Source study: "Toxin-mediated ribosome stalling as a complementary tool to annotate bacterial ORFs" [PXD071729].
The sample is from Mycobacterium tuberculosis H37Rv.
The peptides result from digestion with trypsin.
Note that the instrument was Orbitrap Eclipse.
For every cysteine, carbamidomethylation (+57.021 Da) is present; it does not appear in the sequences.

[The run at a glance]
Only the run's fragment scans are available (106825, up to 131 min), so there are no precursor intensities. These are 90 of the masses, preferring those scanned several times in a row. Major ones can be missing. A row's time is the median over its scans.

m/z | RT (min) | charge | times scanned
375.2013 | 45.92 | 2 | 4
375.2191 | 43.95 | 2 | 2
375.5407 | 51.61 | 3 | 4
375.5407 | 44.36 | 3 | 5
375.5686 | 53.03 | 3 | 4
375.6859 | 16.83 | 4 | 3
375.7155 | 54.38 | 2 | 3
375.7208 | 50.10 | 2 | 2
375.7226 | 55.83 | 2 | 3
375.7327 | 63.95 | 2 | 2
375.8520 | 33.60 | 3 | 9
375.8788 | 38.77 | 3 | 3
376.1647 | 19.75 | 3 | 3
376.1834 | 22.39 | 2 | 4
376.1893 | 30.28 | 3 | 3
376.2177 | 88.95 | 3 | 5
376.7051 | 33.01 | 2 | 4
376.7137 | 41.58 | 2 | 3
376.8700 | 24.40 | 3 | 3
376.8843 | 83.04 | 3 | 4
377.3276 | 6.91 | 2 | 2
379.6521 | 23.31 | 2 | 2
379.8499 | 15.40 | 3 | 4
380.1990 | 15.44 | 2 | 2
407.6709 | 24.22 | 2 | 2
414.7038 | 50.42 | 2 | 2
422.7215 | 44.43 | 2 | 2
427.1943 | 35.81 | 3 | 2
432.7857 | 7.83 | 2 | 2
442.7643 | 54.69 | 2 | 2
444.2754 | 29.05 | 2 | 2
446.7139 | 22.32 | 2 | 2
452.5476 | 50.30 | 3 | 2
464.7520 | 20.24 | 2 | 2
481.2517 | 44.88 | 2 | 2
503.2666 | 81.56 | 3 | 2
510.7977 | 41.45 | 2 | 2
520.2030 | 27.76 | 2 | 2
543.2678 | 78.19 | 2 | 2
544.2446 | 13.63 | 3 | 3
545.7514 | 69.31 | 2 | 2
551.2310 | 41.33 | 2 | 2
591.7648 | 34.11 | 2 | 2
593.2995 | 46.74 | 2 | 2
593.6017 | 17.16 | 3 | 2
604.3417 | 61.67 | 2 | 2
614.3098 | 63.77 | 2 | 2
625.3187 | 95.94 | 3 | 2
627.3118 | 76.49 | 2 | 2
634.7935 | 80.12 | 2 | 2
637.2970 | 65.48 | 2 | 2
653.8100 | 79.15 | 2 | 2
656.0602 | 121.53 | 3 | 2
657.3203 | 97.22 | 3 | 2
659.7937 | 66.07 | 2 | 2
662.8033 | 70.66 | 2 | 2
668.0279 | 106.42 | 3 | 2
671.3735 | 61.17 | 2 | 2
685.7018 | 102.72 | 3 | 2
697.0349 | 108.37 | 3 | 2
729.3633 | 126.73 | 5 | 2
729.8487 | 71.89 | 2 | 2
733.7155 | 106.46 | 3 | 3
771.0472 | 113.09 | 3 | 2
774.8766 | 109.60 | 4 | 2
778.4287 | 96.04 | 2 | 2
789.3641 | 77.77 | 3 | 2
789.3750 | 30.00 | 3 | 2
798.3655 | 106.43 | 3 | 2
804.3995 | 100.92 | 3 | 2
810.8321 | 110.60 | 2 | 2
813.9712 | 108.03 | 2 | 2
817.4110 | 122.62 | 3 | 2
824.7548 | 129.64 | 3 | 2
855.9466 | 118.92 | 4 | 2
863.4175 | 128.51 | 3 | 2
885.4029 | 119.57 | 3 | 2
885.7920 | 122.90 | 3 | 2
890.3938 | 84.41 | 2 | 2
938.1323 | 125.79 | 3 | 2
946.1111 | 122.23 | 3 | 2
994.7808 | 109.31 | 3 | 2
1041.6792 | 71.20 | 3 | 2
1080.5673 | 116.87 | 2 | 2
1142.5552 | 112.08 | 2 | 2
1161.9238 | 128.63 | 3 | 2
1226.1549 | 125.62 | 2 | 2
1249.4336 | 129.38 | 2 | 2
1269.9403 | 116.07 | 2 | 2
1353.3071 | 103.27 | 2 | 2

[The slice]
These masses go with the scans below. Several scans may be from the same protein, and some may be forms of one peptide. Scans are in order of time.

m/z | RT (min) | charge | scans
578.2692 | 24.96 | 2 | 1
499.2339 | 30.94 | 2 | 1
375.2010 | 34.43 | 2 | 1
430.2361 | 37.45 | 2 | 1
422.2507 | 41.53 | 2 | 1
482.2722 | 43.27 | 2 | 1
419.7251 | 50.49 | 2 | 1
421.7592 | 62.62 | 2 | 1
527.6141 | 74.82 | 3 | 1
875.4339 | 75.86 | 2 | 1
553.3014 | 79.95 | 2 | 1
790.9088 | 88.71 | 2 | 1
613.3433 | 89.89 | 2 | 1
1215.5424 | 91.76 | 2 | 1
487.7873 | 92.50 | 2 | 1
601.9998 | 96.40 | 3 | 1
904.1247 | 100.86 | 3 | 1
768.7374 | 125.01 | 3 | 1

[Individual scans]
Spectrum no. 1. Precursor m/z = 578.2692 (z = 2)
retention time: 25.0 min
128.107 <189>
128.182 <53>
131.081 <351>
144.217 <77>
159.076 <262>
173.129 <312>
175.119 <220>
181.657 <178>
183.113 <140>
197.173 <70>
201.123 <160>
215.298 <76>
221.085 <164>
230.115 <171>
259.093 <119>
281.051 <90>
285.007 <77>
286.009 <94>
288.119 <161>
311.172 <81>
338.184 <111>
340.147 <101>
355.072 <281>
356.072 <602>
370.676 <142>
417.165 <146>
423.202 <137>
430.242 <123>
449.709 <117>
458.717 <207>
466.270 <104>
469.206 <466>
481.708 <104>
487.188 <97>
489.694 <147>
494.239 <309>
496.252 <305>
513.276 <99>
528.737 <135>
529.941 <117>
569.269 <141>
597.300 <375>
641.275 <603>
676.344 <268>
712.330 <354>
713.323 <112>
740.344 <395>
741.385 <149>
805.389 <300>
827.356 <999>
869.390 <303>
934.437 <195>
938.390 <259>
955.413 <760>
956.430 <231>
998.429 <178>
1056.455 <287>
Peptide call: VTQDDTGTYR, 99%
From: Probable conserved transmembrane protein (Rv1707, O33206)
Ion assignments:
173.129  a2
175.119  y1
183.113  b2-H2O
201.123  b2
311.172  b3-H2O
338.184  y2
469.206  y8-H2O++
496.252  y4
528.737  y9++
569.269  p-H2O++
597.300  y5
712.330  y6
827.356  y7
938.390  y8-NH3
955.413  y8
1056.455  y9
Probably mixed in: SAEEVM(ox)AM(ox)TR [z=2] - b2 159.076, b3 288.119, b4 417.165, y3 423.202, y4 494.239, y5 641.275, y6 740.344, y7 869.390, y8 998.429

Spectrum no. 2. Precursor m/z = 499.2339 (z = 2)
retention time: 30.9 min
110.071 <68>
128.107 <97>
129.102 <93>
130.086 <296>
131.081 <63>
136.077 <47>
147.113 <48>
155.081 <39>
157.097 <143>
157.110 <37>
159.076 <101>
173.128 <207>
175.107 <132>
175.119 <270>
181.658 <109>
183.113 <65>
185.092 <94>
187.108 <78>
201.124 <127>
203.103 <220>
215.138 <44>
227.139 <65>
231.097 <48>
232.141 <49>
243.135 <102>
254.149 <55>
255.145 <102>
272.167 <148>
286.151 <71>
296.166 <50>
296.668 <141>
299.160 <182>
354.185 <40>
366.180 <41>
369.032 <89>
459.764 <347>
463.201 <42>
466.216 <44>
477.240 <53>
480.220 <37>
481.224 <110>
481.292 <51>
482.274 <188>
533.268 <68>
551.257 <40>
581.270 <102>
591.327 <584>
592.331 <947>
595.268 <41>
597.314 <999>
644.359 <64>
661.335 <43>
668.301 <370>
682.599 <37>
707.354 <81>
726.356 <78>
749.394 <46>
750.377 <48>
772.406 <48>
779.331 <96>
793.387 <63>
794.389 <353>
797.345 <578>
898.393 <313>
Peptide call: VTESTW(kyn)DR, 90%
From: Conserved protein (Rv2778c, I6Y1P2)
Ion assignments:
157.110  y1-H2O
173.128  a2
175.119  y1
183.113  b2-H2O
201.124  b2
480.220  y3
581.270  y4
668.301  y5
779.331  y6-H2O
797.345  y6
898.393  y7

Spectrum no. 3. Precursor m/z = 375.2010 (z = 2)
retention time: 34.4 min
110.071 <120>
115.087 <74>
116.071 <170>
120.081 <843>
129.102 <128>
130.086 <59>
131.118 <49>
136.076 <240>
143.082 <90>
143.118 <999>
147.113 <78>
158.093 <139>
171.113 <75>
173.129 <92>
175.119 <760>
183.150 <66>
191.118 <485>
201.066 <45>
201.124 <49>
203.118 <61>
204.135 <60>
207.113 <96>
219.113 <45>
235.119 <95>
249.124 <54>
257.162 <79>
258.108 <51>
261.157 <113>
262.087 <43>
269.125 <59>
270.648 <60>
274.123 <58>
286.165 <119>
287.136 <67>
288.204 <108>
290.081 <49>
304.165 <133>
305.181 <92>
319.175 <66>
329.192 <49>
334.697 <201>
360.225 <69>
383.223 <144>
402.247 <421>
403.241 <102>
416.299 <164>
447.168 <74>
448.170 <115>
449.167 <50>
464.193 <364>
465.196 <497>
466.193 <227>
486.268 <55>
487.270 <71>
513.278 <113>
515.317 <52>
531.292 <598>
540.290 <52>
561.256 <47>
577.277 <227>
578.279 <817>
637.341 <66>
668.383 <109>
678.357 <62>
Peptide call: AFEGAVR, 95%
From: GMP synthase [glutamine-hydrolyzing] (guaA, P9WMS7)
Ion assignments:
120.081  immonium F
158.093  y1-NH3
175.119  y1
191.118  a2
219.113  b2
257.162  y2-NH3
258.108  EGA internal
402.247  y4
513.278  y5-H2O
531.292  y5
678.357  y6

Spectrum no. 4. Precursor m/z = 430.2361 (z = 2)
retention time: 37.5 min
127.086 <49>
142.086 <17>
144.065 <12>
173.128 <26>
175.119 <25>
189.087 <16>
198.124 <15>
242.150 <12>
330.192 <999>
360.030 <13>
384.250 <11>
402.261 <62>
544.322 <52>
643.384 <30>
Peptide call: DTVNAALR, 90%
From: Putative antitoxin VapB51 (vapB51, I6WXS6)
Ion assignments:
175.119  y1
189.087  a2
544.322  y5
643.384  y6

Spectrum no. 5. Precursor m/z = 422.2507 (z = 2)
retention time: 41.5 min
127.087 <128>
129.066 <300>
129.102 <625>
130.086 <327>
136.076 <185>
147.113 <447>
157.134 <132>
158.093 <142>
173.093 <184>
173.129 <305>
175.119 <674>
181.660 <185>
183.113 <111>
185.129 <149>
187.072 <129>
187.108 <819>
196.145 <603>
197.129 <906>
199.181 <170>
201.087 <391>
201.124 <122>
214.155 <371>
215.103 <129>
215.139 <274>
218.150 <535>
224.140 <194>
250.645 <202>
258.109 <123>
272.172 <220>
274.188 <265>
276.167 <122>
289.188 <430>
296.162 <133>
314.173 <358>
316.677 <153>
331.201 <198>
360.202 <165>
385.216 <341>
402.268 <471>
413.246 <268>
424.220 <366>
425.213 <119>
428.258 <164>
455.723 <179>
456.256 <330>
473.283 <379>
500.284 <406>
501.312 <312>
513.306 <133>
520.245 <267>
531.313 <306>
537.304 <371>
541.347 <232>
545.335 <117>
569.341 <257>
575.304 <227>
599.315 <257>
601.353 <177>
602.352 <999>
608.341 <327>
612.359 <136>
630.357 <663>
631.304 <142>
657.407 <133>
Peptide call: QIAELAAK, 99%
From: NADPH-dependent FMN reductase-like domain-containing protein (Rv3054c, P95105)
Ion assignments:
129.102  y1-H2O
130.086  y1-NH3
147.113  y1
201.124  y2-NH3
214.155  a2
218.150  y2
224.140  b2-H2O
289.188  y3
296.162  b3-NH3
314.173  IAE internal
402.268  y4
413.246  p-H2O++
424.220  b4-H2O
513.306  y5-H2O
531.313  y5
537.304  b5-H2O
602.352  y6
608.341  b6-H2O

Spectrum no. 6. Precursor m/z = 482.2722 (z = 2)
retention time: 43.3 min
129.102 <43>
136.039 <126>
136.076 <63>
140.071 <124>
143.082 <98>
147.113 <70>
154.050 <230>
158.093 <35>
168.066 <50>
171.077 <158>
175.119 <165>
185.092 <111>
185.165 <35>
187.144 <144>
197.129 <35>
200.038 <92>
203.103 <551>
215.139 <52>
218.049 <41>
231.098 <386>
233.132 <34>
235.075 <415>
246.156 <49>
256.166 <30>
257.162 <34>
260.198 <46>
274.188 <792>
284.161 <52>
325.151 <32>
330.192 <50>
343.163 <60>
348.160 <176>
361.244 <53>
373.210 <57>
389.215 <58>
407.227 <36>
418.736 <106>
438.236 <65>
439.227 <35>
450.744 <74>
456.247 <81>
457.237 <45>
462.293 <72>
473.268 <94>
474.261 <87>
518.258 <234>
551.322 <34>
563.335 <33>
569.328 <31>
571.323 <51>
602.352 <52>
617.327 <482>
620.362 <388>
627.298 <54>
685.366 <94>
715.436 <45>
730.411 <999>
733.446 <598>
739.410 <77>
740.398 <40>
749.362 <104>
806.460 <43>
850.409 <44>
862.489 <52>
Peptide call: TELGTTTIK, 99%
From: Putative antitoxin VapB51 (vapB51, I6WXS6)
Ion assignments:
129.102  y1-H2O
147.113  y1
203.103  a2
231.098  b2
260.198  y2
361.244  y3
373.210  LGTT internal
462.293  y4
473.268  p-H2O++
563.335  y5
602.352  y6-H2O
620.362  y6
715.436  y7-H2O
733.446  y7
862.489  y8
Probably mixed in: SM(ox)LVEDVR [z=2] - y1 175.119, b2 235.075, y2 274.188, b3 348.160, y3 389.215, y4 518.258, y5 617.327, y6 730.411

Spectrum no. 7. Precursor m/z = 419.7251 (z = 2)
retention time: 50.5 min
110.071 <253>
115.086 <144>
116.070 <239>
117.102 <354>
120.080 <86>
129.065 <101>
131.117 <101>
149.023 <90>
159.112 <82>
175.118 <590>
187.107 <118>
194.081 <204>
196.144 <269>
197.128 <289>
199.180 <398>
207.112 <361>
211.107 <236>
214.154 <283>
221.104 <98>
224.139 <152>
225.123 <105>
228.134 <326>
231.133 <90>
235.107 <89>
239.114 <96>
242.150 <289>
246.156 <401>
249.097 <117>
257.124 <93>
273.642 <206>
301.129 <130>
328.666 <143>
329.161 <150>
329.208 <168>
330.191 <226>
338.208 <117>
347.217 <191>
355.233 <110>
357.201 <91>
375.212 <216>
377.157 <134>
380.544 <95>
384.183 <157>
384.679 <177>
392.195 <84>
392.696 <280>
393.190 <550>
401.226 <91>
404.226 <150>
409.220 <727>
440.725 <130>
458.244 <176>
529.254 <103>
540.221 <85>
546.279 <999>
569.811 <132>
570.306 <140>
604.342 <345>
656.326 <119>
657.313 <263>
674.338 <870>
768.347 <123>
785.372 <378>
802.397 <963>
Peptide call: SFSIAGTR, 90%
From: NADPH-dependent FMN reductase-like domain-containing protein (Rv3054c, P95105)
Ion assignments:
120.080  immonium F
175.118  y1
207.112  a2
235.107  b2
404.226  y4
604.342  y6

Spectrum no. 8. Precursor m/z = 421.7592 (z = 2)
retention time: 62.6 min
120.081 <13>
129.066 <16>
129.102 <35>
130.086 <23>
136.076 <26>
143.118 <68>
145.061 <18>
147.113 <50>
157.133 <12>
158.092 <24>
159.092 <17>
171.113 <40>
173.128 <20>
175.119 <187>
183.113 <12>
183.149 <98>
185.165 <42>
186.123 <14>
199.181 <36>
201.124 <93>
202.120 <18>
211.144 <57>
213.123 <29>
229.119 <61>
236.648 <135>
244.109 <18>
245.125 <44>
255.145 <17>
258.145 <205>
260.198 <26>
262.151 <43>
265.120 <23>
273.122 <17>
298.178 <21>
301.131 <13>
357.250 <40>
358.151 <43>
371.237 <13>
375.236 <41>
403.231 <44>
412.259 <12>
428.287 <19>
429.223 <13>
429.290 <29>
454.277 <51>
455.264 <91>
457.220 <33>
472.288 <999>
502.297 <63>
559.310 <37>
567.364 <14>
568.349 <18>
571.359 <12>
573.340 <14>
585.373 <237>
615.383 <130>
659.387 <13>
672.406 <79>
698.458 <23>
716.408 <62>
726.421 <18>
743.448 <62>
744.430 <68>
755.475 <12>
Peptide call: SGIIPISR, 99%
From: Conserved protein (Rv2778c, I6Y1P2)
Ion assignments:
143.118  GI-CO internal
145.061  b2
158.092  y1-NH3
171.113  GI internal
173.128  IS-CO internal
175.119  y1
183.113  IS-H2O internal
183.149  IP-CO internal
201.124  IS internal
211.144  IP internal
236.648  y4++
245.125  y2-NH3
258.145  b3
262.151  y2
298.178  PIS internal
375.236  y3
454.277  y4-H2O
455.264  y4-NH3
472.288  y4
567.364  y5-H2O
568.349  y5-NH3
585.373  y5
698.458  y6
755.475  y7
Probably mixed in: VELVLDR [z=2] - b2 229.119, y3 403.231, y4 502.297, y5 615.383, y6 744.430

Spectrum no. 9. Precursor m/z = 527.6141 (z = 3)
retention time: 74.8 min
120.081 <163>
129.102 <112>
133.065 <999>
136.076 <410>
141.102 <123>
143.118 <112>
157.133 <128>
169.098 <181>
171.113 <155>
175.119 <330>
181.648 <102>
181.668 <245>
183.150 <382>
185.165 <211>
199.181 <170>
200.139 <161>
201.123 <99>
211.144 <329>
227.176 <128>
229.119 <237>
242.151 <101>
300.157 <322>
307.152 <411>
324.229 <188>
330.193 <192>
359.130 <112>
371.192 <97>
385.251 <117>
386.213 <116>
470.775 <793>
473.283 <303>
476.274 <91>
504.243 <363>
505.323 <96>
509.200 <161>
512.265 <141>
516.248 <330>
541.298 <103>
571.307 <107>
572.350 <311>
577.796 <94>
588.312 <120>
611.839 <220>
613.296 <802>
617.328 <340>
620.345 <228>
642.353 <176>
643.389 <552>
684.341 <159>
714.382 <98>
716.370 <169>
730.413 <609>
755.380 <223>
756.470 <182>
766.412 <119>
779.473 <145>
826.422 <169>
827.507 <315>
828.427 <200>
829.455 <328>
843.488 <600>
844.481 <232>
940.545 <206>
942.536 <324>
Peptide call: VAAALDTLAAAPPEDR, 99%
From: Putative antitoxin VapB51 (vapB51, I6WXS6)
Ion assignments:
143.118  a2
171.113  b2
175.119  y1
242.151  b3
300.157  ALD internal
307.152  y5++
371.192  AALD internal
512.265  y10-NH3++
516.248  y4
541.298  b6
613.296  y5
642.353  b7
684.341  y6
755.380  y7
826.422  y8
Probably mixed in: IPILIGGGGEK [z=2] - b2 211.144, b3 324.229, y6 504.243, y7 617.328, y8 730.413, y10 940.545

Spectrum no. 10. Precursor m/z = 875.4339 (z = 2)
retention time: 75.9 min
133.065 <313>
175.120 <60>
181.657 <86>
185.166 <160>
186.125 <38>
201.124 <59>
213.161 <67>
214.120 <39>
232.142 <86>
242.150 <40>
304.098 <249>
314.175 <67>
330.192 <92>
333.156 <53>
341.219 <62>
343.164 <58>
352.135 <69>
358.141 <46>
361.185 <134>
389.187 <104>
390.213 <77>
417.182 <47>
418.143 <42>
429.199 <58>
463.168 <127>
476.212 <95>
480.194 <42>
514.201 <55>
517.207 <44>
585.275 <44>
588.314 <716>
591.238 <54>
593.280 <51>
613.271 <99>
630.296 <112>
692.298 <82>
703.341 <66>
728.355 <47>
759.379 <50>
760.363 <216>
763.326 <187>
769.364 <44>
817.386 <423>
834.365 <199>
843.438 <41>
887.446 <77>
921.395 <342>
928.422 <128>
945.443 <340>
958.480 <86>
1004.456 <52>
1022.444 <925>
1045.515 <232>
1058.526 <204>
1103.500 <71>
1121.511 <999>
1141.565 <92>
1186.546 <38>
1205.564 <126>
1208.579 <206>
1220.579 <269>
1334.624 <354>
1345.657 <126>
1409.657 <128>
Peptide call: VIQGFM(ox)IQGGDPTGTGR, 99%
From: Peptidyl-prolyl cis-trans isomerase A (ppiA, P9WHW3)
Ion assignments:
175.120  y1
185.166  a2
213.161  b2
232.142  y2
333.156  QGF internal
341.219  b3
352.135  GFM(ox) internal
389.187  M(ox)IQ internal
390.213  y4
480.194  QGFM(ox) internal
588.314  y6
703.341  y7
760.363  y8
769.364  y15++
817.386  y9
843.438  p-CH4SO++
928.422  y10-NH3
945.443  y10
1058.526  y11
1141.565  y12-CH4SO
1205.564  y12
1334.624  y13-H2O
1345.657  y14-CH4SO
1409.657  y14
Probably mixed in: GMDINVVTSAATDDEGR [z=2] - b3 304.098, y3 361.185, b4 417.182, y4 476.212, y5 591.238, b6 630.296, y7 763.326, y8 834.365, y9 921.395, y10 1022.444, y11 1121.511, y12 1220.579

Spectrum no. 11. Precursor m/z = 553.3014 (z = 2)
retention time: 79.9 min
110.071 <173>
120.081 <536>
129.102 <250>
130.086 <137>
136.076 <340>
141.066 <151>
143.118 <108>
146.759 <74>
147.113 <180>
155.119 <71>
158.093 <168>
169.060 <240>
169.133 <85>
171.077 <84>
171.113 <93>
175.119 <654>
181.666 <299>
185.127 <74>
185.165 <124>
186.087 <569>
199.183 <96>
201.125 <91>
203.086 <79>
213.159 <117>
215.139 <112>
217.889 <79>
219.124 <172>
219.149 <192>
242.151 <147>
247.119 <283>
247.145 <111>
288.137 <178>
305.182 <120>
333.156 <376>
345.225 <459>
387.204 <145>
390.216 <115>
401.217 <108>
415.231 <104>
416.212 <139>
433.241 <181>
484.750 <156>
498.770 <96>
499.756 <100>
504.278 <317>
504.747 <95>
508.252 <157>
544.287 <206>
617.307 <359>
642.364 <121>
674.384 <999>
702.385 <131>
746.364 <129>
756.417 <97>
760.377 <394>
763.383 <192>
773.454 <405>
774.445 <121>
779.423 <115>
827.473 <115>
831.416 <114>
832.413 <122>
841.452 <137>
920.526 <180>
Peptide call: ANFVGLAQGTK, 90%
From: Peptidyl-prolyl cis-trans isomerase A (ppiA, P9WHW3)
Ion assignments:
120.081  immonium F
129.102  y1-H2O
130.086  y1-NH3
147.113  y1
158.093  a2
169.060  b2-NH3
186.087  b2
242.151  GLA internal
305.182  y3
333.156  b3
415.231  y4-H2O
416.212  y4-NH3
433.241  y4
504.278  y5
674.384  y7
773.454  y8
920.526  y9

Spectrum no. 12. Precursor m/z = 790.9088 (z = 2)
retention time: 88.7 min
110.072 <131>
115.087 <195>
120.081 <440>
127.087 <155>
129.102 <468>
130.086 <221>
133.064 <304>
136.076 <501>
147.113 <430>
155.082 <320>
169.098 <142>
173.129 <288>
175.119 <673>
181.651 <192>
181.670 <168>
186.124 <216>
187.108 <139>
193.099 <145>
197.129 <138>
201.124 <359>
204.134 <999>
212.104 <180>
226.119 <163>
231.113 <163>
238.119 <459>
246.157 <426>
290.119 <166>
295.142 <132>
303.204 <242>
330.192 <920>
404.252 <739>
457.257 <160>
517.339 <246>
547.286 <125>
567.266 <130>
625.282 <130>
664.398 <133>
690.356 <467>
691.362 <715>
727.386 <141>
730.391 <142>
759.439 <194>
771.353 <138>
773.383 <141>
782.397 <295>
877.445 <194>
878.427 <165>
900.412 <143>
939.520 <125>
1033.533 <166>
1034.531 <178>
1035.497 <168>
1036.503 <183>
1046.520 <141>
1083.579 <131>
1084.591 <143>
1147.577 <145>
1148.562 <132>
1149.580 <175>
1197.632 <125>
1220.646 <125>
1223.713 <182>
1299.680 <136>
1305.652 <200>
Peptide call: AGPGTNGSQFFITVGK, 99%
From: Peptidyl-prolyl cis-trans isomerase A (ppiA, P9WHW3)
Ion assignments:
120.081  immonium F
129.102  y1-H2O
130.086  y1-NH3
147.113  y1
186.124  y2-H2O
187.108  y2-NH3
204.134  y2
212.104  GPG internal
226.119  b3
303.204  y3
404.252  y4
517.339  y5
664.398  y6
782.397  p-NH3++
939.520  y8
1083.579  y10
1084.591  y10 isotope
1197.632  y11

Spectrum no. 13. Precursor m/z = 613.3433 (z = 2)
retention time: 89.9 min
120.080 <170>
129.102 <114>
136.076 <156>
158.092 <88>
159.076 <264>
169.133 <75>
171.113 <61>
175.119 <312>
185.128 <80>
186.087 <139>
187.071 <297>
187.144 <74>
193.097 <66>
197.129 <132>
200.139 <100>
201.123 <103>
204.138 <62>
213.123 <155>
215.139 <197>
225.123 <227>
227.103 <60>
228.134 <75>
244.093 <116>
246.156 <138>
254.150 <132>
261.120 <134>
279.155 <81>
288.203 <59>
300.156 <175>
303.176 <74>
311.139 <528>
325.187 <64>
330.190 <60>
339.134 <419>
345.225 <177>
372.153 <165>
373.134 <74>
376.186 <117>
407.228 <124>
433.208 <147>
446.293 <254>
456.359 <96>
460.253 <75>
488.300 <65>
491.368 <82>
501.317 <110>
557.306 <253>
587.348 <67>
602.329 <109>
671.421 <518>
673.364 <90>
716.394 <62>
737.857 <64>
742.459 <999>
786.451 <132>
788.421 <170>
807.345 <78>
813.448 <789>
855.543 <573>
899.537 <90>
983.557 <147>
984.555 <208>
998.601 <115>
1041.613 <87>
Peptide call: ELGLPEEIVAR, 99%
From: GMP synthase [glutamine-hydrolyzing] (guaA, P9WMS7)
Ion assignments:
158.092  y1-NH3
175.119  y1
215.139  a2
225.123  b2-H2O
246.156  y2
300.156  b3
345.225  y3
407.228  y7++
587.348  y5
716.394  y6
813.448  y7
983.557  y9
Probably mixed in: QVVILAAGLDAR [z=2] - b2 228.134, y6 602.329, y7 673.364, y8 786.451, y9 899.537, y10 998.601

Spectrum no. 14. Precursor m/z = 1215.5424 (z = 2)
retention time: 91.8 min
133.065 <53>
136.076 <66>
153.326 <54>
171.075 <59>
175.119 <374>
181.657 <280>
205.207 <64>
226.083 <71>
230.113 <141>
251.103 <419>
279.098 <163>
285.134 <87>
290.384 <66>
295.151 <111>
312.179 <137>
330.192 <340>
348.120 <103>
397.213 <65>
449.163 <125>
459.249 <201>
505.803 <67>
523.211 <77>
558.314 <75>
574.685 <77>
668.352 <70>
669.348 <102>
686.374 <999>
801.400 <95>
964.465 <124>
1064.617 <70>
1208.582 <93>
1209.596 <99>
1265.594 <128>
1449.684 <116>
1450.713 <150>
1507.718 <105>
Peptide call: DYSTQNASGGPSGPFYDGAVFHR, 99%
From: Peptidyl-prolyl cis-trans isomerase A (ppiA, P9WHW3)
Ion assignments:
136.076  immonium Y
175.119  y1
230.113  TQ internal
251.103  a2
279.098  b2
285.134  FH internal
295.151  y2-NH3
312.179  y2
348.120  b3-H2O
449.163  b4-H2O
459.249  y3
558.314  y4
669.348  y6-NH3
686.374  y6
801.400  y7
964.465  y8
1208.582  y10
1449.684  y13

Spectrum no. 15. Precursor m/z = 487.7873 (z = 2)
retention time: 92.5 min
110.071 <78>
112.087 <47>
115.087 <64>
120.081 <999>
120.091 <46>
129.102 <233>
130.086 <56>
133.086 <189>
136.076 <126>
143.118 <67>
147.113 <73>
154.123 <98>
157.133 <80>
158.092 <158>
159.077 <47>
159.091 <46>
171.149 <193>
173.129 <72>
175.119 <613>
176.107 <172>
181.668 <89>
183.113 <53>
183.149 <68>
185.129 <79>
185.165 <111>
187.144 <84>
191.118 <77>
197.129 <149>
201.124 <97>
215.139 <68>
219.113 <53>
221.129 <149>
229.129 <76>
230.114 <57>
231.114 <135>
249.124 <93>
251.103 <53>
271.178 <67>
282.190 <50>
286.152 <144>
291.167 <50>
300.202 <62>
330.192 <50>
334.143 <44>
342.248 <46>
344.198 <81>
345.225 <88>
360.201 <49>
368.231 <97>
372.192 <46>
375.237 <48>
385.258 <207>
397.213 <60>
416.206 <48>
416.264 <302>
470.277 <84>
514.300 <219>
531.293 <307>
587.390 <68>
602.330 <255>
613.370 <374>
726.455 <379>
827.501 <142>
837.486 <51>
Peptide call: FTLVEPLR, 99%
From: GMP synthase [glutamine-hydrolyzing] (guaA, P9WMS7)
Ion assignments:
112.087  immonium R-NH3
120.081  immonium F
158.092  y1-NH3
175.119  y1
187.144  TL-CO internal
197.129  TL-H2O internal
215.139  TL internal
221.129  a2
231.114  b2-H2O
249.124  b2
271.178  y2-NH3
344.198  b3-H2O
368.231  y3-NH3
385.258  y3
514.300  y4
613.370  y5
726.455  y6
827.501  y7

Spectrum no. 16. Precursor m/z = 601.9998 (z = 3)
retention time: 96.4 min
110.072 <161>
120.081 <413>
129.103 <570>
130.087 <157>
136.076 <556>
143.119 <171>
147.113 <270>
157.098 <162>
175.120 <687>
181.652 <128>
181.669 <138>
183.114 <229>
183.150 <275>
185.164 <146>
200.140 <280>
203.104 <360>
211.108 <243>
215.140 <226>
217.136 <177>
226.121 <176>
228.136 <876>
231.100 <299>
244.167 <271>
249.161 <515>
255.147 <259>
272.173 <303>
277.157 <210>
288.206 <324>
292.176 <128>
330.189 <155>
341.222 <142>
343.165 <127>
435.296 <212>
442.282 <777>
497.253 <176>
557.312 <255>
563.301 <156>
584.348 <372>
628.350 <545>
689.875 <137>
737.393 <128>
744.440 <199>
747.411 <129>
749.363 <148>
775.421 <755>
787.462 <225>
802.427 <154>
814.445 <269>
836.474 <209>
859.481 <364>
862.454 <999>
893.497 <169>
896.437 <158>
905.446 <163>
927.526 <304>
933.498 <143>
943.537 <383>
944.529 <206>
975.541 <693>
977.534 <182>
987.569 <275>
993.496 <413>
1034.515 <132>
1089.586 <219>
Peptide call: TELGTTTIKDTVNAALR, 90%
From: Putative antitoxin VapB51 (vapB51, I6WXS6)
Ion assignments:
175.120  y1
203.104  a2
231.100  b2
288.206  y2
744.440  y7
787.462  y15++
859.481  y8
927.526  b9-H2O
987.569  y9
Probably mixed in: INLSFADGLPR [z=2] - b2 228.136, y2 272.173, b3 341.222, y4 442.282, y5 557.312, y6 628.350, y7 775.421, y8 862.454, y9 975.541

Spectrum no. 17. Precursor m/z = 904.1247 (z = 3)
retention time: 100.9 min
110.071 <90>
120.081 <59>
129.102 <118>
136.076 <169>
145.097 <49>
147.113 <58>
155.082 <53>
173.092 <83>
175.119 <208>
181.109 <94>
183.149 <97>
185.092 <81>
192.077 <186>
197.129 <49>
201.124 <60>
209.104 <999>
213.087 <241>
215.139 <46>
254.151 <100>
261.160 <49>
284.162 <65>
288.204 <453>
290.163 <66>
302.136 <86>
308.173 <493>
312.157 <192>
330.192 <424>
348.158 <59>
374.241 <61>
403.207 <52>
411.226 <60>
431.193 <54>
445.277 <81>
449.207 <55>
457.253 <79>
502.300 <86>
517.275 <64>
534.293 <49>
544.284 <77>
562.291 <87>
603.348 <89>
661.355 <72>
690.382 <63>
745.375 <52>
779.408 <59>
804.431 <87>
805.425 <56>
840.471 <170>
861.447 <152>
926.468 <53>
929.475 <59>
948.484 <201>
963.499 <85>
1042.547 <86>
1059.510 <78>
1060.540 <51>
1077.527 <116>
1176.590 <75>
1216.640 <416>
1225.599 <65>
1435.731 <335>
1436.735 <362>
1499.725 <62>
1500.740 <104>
Peptide call: TAEFLVQGTLYPDVVESGGGSGTANIK, 99%
From: GMP synthase [glutamine-hydrolyzing] (guaA, P9WMS7)
Ion assignments:
120.081  immonium F
129.102  y1-H2O
136.076  immonium Y
145.097  a2
147.113  y1
155.082  b2-H2O
173.092  b2
302.136  b3
312.157  PDV internal
348.158  AEF internal
374.241  y3
411.226  PDVV internal
431.193  b4-H2O
445.277  y4
449.207  b4
534.293  a5
544.284  b5-H2O
562.291  b5
603.348  y6
661.355  b6
690.382  y7
804.431  y9
861.447  y10
929.475  b9-H2O
948.484  y11
1042.547  b10-H2O
1059.510  y12-H2O
1077.527  y12
1176.590  y13
1435.731  b13
1436.735  b13 isotope

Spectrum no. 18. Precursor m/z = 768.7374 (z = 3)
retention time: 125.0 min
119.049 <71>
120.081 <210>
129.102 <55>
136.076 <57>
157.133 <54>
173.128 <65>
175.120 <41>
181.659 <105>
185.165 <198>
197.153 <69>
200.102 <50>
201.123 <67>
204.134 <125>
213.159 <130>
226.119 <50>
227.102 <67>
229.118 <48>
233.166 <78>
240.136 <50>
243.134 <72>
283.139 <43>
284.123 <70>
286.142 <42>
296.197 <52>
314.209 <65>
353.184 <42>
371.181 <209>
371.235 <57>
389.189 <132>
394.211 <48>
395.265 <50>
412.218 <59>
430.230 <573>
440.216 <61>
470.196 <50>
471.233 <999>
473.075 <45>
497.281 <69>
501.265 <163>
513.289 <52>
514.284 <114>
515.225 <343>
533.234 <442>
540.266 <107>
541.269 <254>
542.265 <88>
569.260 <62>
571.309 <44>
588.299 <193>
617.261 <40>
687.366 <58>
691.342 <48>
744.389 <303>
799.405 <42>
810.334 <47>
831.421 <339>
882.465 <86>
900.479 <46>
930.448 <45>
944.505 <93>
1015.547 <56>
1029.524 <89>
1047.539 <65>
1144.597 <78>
Peptide call: LVTVDAAETFLEALSGVSAPEGK, 99%
From: GMP synthase [glutamine-hydrolyzing] (guaA, P9WMS7)
Ion assignments:
120.081  immonium F
129.102  y1-H2O
173.128  VT-CO internal
185.165  a2
201.123  VT internal
204.134  y2
213.159  b2
227.102  PE internal
243.134  LE internal
284.123  PEG internal
286.142  y6-NH3++
296.197  b3-H2O
314.209  b3
395.265  b4-H2O
412.218  y4-H2O
430.230  y4
501.265  y5
588.299  y6
687.366  y7
744.389  y8
831.421  y9
882.465  b9-H2O
900.479  b9
944.505  y10
1015.547  y11
1029.524  b10-H2O
1047.539  b10
1144.597  y12

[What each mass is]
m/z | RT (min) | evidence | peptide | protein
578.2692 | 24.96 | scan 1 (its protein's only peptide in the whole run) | VTQDDTGTYR | Probable conserved transmembrane protein (O33206) (rests on one peptide)
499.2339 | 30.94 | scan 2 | VTESTW(kyn)DR | Conserved protein (I6Y1P2)
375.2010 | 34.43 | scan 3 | AFEGAVR | guaA
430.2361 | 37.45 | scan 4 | DTVNAALR | vapB51
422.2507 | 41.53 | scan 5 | QIAELAAK | NADPH-dependent FMN reductase-like domain-containing protein (P95105)
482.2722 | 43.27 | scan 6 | TELGTTTIK | vapB51
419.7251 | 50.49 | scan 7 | SFSIAGTR | NADPH-dependent FMN reductase-like domain-containing protein (P95105)
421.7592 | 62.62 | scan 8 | SGIIPISR | Conserved protein (I6Y1P2)
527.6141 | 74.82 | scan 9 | VAAALDTLAAAPPEDR | vapB51
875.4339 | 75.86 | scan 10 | VIQGFM(ox)IQGGDPTGTGR | ppiA
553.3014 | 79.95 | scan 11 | ANFVGLAQGTK | ppiA
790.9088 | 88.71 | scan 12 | AGPGTNGSQFFITVGK | ppiA
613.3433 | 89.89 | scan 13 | ELGLPEEIVAR | guaA
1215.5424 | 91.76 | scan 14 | DYSTQNASGGPSGPFYDGAVFHR | ppiA
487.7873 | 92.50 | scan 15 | FTLVEPLR | guaA
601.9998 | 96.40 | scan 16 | TELGTTTIKDTVNAALR | vapB51
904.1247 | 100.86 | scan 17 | TAEFLVQGTLYPDVVESGGGSGTANIK | guaA
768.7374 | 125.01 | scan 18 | LVTVDAAETFLEALSGVSAPEGK | guaA

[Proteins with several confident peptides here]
- Scans 2 and 8: 2 peptides of Conserved protein (Rv2778c, I6Y1P2). These scans cover residues 88-95 and 109-116 of its 156 residues.
- Scans 3, 13, 15, 17 and 18: 5 peptides of GMP synthase [glutamine-hydrolyzing] (guaA, P9WMS7). These scans cover residues 283-305, 316-322, 329-355, 369-376 and 389-399 of its 525 residues.
- Scans 4, 6, 9 and 16: 4 peptides of Putative antitoxin VapB51 (vapB51, I6WXS6). These scans cover residues 18-34 and 44-59 of its 64 residues.
- Scans 5 and 7: 2 peptides of NADPH-dependent FMN reductase-like domain-containing protein (Rv3054c, P95105). These scans cover residues 25-32 and 137-144 of its 184 residues.
- Scans 10, 11, 12 and 14: 4 peptides of Peptidyl-prolyl cis-trans isomerase A (ppiA, P9WHW3). These scans cover residues 40-90 and 118-133 of its 182 residues.